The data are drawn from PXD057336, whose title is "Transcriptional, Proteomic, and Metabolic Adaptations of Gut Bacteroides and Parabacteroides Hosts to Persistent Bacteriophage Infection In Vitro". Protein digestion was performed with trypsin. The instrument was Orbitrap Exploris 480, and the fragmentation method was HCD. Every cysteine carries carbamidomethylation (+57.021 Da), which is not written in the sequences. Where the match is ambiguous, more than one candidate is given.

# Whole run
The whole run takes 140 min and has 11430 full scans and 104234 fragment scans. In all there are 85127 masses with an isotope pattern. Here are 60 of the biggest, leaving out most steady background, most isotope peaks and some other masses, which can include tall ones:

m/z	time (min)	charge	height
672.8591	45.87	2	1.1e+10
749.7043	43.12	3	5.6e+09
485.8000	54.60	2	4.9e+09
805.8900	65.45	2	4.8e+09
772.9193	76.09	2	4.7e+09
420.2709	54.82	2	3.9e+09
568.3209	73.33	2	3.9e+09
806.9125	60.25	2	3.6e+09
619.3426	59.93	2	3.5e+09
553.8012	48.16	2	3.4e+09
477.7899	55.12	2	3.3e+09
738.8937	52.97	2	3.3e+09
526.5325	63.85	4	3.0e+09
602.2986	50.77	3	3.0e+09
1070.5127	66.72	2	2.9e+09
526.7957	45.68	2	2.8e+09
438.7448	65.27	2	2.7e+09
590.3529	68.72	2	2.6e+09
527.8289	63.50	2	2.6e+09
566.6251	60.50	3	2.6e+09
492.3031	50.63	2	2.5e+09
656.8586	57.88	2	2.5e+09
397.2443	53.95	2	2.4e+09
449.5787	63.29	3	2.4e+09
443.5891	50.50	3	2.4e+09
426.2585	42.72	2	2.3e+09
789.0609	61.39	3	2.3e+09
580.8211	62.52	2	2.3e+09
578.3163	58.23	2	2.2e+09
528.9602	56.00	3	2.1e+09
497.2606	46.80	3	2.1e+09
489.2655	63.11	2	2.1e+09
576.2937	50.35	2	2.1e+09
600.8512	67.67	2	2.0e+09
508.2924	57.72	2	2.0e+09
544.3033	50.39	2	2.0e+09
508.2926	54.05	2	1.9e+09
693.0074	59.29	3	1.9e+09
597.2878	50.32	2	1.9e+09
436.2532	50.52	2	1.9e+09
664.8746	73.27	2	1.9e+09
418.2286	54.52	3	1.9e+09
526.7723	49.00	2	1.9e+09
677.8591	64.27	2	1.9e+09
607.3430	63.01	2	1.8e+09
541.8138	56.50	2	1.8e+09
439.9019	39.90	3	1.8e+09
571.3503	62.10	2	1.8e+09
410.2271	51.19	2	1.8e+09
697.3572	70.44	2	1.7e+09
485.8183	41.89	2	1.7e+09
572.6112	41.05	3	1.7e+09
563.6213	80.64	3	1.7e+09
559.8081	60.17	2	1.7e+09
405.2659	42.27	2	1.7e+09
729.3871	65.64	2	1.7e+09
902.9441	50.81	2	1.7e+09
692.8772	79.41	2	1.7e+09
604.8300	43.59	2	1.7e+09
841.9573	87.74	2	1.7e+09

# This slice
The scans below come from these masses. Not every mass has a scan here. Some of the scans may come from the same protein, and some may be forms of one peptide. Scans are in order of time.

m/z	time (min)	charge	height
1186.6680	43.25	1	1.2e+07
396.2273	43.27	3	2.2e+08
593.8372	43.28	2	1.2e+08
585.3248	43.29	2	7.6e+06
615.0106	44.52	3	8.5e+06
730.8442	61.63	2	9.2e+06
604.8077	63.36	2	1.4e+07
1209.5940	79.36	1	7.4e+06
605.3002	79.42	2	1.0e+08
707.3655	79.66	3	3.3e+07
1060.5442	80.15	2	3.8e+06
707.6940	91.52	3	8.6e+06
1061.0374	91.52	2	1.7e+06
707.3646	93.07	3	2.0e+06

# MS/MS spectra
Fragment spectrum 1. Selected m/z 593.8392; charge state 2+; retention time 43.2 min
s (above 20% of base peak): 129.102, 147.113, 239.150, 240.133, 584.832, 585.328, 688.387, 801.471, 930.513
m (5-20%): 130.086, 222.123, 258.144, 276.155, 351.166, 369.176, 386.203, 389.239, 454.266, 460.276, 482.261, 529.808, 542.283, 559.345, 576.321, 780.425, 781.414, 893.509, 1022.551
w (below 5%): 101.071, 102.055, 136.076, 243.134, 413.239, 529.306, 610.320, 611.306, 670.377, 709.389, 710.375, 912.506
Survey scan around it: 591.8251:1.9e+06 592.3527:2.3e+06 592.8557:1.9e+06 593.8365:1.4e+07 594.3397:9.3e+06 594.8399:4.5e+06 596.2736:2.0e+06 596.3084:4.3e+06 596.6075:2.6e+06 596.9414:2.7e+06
Candidates, best first:
1. QKEIEVAIEK [very strong]
Matched peaks:
y1: 147.113
y2: 276.155
y3: 389.239
y4: 460.276
y5: 559.345
y6: 688.387
y7: 801.471
y8: 930.513
y9 2+: 529.808
b3: 386.203
y1-H2O: 129.102
y1-NH3: 130.086
y2-H2O: 258.144
y6-H2O: 670.377
y8-H2O: 912.506
b2-H2O: 239.150
b2-NH3: 240.133
b3-NH3: 369.176
b4-NH3: 482.261
b5-H2O: 610.320
b5-NH3: 611.306
b6-H2O: 709.389
b6-NH3: 710.375
b7-H2O: 780.425
b7-NH3: 781.414
b8-H2O: 893.509
b9-H2O: 1022.551
a1: 101.071
parent-H2O 2+: 584.832
parent-NH3 2+: 585.328
int. EI: 243.134
int. IEVA: 413.239
Imm-E: 102.055

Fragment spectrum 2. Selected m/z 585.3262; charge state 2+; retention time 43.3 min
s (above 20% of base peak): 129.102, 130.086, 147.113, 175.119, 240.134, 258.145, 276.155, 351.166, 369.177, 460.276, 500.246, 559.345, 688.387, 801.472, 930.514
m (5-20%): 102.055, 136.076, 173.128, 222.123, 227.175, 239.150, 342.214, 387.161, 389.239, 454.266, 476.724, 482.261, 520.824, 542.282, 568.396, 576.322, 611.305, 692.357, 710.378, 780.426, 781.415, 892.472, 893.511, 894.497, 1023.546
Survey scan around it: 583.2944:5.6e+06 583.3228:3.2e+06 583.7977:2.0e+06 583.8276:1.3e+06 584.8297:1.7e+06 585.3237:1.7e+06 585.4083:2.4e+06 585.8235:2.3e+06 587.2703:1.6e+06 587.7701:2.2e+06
Compared with scan 1, the neutral mass is about 17.03 Da lighter. The peaks in common include that scan's y1, y2, y3, y4, y5, y6, y7 and y8. Moved by the same mass: that scan's b3 to 369.177.
Candidates, best first:
1. [-17.0265]-QKEIEVAIEK [very strong]
Matched peaks:
y1: 147.113
y2: 276.155
y3: 389.239
y4: 460.276
y5: 559.345
y6: 688.387
y7: 801.472
y8: 930.514
b2: 240.134
b3: 369.177
b4: 482.261
b5: 611.305
b6: 710.378
b7: 781.415
b8: 894.497
y1-H2O: 129.102
y1-NH3: 130.086
y2-H2O: 258.145
b2-H2O: 222.123
b3-H2O: 351.166
b6-H2O: 692.357
a4: 454.266
parent-H2O 2+: 576.322
Imm-E: 102.055

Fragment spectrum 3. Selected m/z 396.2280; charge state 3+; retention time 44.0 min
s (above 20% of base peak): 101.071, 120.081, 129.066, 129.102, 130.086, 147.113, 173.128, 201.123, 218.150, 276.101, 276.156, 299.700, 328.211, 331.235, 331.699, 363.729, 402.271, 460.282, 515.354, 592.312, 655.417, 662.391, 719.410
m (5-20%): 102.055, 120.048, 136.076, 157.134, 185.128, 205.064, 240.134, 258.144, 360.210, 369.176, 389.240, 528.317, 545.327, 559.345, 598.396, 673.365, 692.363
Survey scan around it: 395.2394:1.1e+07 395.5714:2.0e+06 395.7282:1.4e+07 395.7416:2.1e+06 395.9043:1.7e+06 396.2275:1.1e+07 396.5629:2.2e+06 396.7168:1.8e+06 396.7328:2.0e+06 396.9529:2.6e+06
The same neutral mass as scan 1, at another charge. The peaks in common include scan 1's y1, y2, y3, y4 and y5.
Candidates, best first:
1. QKEIEVAIEK [strong]
2. EKEIQVAIEK [very weak]
The evidence is split between these peptides.
Matched peaks for the leading candidate:
y1: 147.113
y2: 276.156
y3: 389.240
y4: 460.282
y5: 559.345
y1-H2O: 129.102
y1-NH3: 130.086
y2-H2O: 258.144
b2-NH3: 240.134
b2-H2O 2+: 120.081
b3-NH3: 369.176
a1: 101.071
Imm-E: 102.055

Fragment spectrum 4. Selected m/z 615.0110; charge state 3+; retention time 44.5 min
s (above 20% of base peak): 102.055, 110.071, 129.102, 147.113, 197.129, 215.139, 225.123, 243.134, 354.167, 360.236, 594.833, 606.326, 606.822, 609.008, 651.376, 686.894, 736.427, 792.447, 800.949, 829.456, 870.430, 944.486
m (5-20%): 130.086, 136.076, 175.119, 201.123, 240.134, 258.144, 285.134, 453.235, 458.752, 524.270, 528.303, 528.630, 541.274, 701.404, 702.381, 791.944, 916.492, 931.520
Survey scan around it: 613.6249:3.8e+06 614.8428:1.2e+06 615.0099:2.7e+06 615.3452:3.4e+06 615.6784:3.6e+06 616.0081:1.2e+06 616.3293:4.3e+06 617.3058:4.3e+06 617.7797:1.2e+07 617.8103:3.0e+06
Candidates, best first:
1. EIEVAIEKTKAEQVQK [very strong]
Matched peaks:
y1: 147.113
y6: 702.381
y8: 931.520
y10 2+: 594.833
y11 2+: 651.376
y12 2+: 686.894
y13 2+: 736.427
y14 2+: 800.949
b2: 243.134
y1-H2O: 129.102
y1-NH3: 130.086
y2-NH3: 258.144
y14-H2O 2+: 791.944
b2-H2O: 225.123
b3-H2O: 354.167
b4-H2O: 453.235
b5-H2O: 524.270
a1: 102.055
a2: 215.139
parent-H2O 3+: 609.008
y14-H2O 2+ isotope: 792.447

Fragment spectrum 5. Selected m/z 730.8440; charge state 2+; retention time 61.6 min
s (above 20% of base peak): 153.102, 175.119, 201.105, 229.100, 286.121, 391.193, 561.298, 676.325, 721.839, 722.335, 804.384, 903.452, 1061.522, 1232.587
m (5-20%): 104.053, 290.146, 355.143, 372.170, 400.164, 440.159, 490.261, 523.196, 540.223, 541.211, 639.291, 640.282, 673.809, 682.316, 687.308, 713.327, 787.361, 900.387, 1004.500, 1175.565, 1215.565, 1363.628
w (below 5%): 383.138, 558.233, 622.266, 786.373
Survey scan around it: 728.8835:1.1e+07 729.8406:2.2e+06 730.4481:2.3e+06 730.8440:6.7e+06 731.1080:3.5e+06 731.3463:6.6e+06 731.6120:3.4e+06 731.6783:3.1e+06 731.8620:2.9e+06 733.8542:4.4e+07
Candidates, best first:
1. PMGNGTVQDAVTDR [very strong]
Matched peaks:
y1: 175.119
y2: 290.146
y3: 391.193
y4: 490.261
y5: 561.298
y6: 676.325
y7: 804.384
y8: 903.452
y9: 1004.500
y10: 1061.522
y11: 1175.565
y12: 1232.587
y13: 1363.628
y13 2+: 682.316
b2: 229.100
b3: 286.121
b4: 400.164
b6: 558.233
b9: 900.387
y7-H2O: 786.373
y7-NH3: 787.361
y12-NH3: 1215.565
y13-NH3 2+: 673.809
b4-NH3: 383.138
b5-NH3: 440.159
b6-H2O: 540.223
b6-NH3: 541.211
b7-H2O: 639.291
a2: 201.105
a4: 372.170
parent-H2O 2+: 721.839
parent-NH3 2+: 722.335
Imm-M: 104.053

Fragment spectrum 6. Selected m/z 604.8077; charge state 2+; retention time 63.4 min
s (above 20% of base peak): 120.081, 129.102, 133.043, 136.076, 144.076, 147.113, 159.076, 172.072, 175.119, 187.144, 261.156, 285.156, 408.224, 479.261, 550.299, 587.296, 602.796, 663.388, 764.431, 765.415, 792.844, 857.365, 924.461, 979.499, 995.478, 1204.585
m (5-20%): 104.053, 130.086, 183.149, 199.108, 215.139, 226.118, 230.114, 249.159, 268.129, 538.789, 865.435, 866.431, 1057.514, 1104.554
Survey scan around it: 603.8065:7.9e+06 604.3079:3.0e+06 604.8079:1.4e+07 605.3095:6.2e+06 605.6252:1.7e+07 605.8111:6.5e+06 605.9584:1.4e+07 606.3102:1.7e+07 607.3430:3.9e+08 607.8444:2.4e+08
Candidates, best first:
1. NGLCTIAAFNK [very strong]
Matched peaks:
y1: 147.113
y2: 261.156
y3: 408.224
y4: 479.261
y5: 550.299
y6: 663.388
y7: 764.431
y8: 924.461
b2: 172.072
b3: 285.156
y1-H2O: 129.102
y1-NH3: 130.086
b3-NH3: 268.129
a2: 144.076
int. TI-CO: 187.144
int. TI: 215.139
Imm-F: 120.081
Imm-C(cam): 133.043

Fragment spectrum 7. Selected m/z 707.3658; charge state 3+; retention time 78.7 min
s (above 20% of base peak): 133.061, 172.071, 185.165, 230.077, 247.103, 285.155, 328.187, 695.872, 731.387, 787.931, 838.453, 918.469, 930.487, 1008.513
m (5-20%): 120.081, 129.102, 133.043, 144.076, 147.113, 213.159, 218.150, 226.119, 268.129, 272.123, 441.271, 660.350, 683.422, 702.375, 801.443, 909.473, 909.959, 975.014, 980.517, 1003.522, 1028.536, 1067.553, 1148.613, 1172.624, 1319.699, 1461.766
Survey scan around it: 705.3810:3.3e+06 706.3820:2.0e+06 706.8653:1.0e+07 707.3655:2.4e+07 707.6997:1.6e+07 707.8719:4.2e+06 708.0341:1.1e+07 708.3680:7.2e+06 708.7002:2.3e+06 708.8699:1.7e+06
Compared with scan 6, the neutral mass is about 911.47 Da heavier. The peaks in common include that scan's b2, b3 and y1. Moved by the same mass: that scan's y2 to 1172.624 (y10 here), y3 to 1319.699 (y11 here), y5 to 1461.766 (y13 here).
Candidates, best first:
1. NGLCTIAAFNKEVNEQLAK [very strong]
Matched peaks:
y1: 147.113
y2: 218.150
y6: 702.375
y7: 801.443
y8: 930.487
y10: 1172.624
y11: 1319.699
y11 2+: 660.350
y12 2+: 695.872
y13: 1461.766
y13 2+: 731.387
y14 2+: 787.931
y15 2+: 838.453
y16 2+: 918.469
y17 2+: 975.014
y18 2+: 1003.522
b2: 172.071
b3: 285.155
y1-H2O: 129.102
y16-NH3 2+: 909.959
b3-NH3: 268.129
a2: 144.076
Imm-F: 120.081
Imm-C(cam): 133.043

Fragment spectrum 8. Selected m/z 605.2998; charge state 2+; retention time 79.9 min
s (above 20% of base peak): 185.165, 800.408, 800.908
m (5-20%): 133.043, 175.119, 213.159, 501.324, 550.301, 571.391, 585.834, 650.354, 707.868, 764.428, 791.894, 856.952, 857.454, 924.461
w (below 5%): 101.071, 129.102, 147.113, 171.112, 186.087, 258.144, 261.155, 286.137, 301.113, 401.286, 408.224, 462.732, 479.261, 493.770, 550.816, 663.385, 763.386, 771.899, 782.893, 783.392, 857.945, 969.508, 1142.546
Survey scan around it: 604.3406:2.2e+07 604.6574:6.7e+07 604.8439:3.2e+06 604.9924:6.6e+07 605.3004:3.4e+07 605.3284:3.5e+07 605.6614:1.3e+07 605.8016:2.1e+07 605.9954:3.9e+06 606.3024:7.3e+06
Relative to scan 6, the neutral mass is about 0.98 Da heavier. The peaks in common include that scan's y1, y2, y3, y4, y5, y6, y7 and y8. Moved by the same mass: scan 6's b3 to 286.137.
Candidates, best first:
1. N[+0.9840]GLCTIAAFNK [strong]
Matched peaks:
y1: 147.113
y2: 261.155
y3: 408.224
y4: 479.261
y5: 550.301
y6: 663.385
y7: 764.428
y8: 924.461
y8 2+: 462.732
b3: 286.137
y1-H2O: 129.102
a3: 258.144
Imm-C(cam): 133.043

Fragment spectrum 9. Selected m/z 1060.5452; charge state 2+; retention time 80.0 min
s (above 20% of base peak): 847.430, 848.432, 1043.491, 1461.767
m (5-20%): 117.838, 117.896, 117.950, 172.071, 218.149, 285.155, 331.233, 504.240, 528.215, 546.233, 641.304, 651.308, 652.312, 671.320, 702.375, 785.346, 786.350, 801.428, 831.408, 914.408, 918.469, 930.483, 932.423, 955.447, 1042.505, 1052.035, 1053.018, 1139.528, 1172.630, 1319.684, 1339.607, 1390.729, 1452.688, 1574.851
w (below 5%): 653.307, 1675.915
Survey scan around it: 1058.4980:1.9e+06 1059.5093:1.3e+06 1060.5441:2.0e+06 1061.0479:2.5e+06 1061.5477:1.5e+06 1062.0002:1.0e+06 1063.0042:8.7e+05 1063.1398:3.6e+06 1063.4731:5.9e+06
Same neutral mass as scan 7, at another charge. The peaks in common include that scan's b3, y2, y6, y8, y10, y11, y13 and y16 2+.
Candidates, best first:
1. NGLCTIAAFNKEVNEQLAK [very strong]
Matched peaks:
y2: 218.149
y3: 331.233
y6: 702.375
y8: 930.483
y10: 1172.630
y11: 1319.684
y12: 1390.729
y13: 1461.767
y14: 1574.851
y16 2+: 918.469
b2: 172.071
b3: 285.155
b5: 546.233
b6-H2O: 641.304
parent-NH3 2+: 1052.035

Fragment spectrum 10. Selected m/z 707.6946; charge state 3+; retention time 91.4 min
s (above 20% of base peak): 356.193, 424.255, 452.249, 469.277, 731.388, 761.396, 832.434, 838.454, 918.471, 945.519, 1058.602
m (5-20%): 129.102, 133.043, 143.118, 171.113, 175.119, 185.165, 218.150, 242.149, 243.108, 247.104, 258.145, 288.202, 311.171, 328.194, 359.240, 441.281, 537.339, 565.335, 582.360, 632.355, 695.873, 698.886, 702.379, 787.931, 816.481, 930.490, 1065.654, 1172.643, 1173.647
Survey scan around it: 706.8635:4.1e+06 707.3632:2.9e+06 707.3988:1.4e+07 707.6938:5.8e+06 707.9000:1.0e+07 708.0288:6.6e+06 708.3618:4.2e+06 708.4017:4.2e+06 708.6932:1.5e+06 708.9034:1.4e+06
Against scan 9, this peptide measures about 0.99 Da heavier. Shared peaks include that scan's y2, y6, y8 and y16 2+.
Candidates, best first:
1. N[+0.9840]GLCTIAAFNKEVNEQLAK [strong]
Matched peaks:
y2: 218.150
y6: 702.379
y8: 930.490
y12 2+: 695.873
y13 2+: 731.388
y14 2+: 787.931
y15 2+: 838.454
y16 2+: 918.471
y1-H2O: 129.102
y4-H2O: 441.281
a3: 258.145
Imm-C(cam): 133.043

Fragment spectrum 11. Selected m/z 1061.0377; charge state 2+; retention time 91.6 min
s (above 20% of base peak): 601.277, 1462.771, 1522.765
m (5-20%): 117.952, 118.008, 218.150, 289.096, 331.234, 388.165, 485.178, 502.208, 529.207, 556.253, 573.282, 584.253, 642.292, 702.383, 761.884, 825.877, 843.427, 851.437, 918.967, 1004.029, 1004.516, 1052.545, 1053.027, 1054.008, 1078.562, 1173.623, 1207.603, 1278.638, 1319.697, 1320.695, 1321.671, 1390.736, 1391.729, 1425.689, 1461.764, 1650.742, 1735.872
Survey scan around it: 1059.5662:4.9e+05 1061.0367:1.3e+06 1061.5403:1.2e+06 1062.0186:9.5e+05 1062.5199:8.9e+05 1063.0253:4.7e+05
Compared with scan 9, the neutral mass is about 0.99 Da heavier. Recurring here: that scan's y2, y3 and y6. Moved by the same mass, divided by the ion's charge: scan 9's y10 to 1173.623, y11 to 1320.695, y12 to 1391.729, y13 to 1462.771, y16 2+ to 918.967.
Candidates, best first:
1. NGLCTIAAFN[+0.9840]KEVNEQLAK [weak]
2. N[+0.9840]GLCTIAAFNKEVNEQLAK [very weak]
The fragments leave the site open.
Matched peaks for the leading candidate:
y2: 218.150
y3: 331.234
y6: 702.383
y10: 1173.623
y11: 1320.695
y12: 1391.729
y13: 1462.771
y16 2+: 918.967
y18 2+: 1004.029
b5-NH3: 529.207
b6-NH3: 642.292
parent-NH3 2+: 1052.545

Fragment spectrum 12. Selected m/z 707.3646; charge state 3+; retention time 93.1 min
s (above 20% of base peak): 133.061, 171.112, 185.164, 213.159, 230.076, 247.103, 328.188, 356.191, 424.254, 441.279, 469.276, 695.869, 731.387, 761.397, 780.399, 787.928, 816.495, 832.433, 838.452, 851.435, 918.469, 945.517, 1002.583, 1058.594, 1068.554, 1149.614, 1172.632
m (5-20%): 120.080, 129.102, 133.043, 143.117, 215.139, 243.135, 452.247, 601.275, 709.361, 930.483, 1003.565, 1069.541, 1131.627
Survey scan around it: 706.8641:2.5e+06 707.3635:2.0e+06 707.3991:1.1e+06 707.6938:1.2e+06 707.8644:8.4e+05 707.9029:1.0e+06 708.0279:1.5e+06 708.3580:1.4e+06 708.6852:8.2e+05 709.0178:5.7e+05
The same precursor as scan 7, but 14 min later. The peaks in common include that scan's y8, y10, y12 2+, y13 2+, y14 2+, y15 2+ and y16 2+.
Candidates, best first:
1. NGLCTIAAFNKEVNEQLAK [strong]
Matched peaks:
y8: 930.483
y10: 1172.632
y12 2+: 695.869
y13 2+: 731.387
y14 2+: 787.928
y15 2+: 838.452
y16 2+: 918.469
y1-H2O: 129.102
y4-H2O: 441.279
Imm-F: 120.080
Imm-C(cam): 133.043
Probable co-eluting peptide: LGANLLAECLALR/2 at m/z 707.39, with b2 171.112, b4 356.191, b5 469.276, y6 761.397, y7 832.433, y8 945.517, y9 1058.594

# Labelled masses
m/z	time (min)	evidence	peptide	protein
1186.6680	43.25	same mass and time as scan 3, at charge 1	QKEIEVAIEK	tsf
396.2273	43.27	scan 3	QKEIEVAIEK	tsf
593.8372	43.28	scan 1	QKEIEVAIEK	tsf
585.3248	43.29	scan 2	[-17.0265]-QKEIEVAIEK	tsf
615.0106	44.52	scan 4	EIEVAIEKTKAEQVQK	tsf
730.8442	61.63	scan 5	PMGNGTVQDAVTDR	tsf
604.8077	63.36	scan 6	NGLCTIAAFNK	tsf
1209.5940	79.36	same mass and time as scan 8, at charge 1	N[+0.9840]GLCTIAAFNK	tsf
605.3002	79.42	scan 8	N[+0.9840]GLCTIAAFNK	tsf
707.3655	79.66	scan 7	NGLCTIAAFNKEVNEQLAK	tsf
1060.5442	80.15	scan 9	NGLCTIAAFNKEVNEQLAK	tsf
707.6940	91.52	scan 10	N[+0.9840]GLCTIAAFNKEVNEQLAK	tsf
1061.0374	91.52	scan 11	NGLCTIAAFN[+0.9840]KEVNEQLAK (uncertain)	tsf, if the peptide is right
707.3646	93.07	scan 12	NGLCTIAAFNKEVNEQLAK	tsf

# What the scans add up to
- Scans 1, 2, 3, 4, 5, 6, 7, 8, 9, 10 and 12: 5 peptides of Elongation factor Ts (tsf, A0A415MTS2, Bacteroides intestinalis). These scans cover residues 114-127, 157-175 and 200-217 of its 330 residues. Scan 11 may belong here too.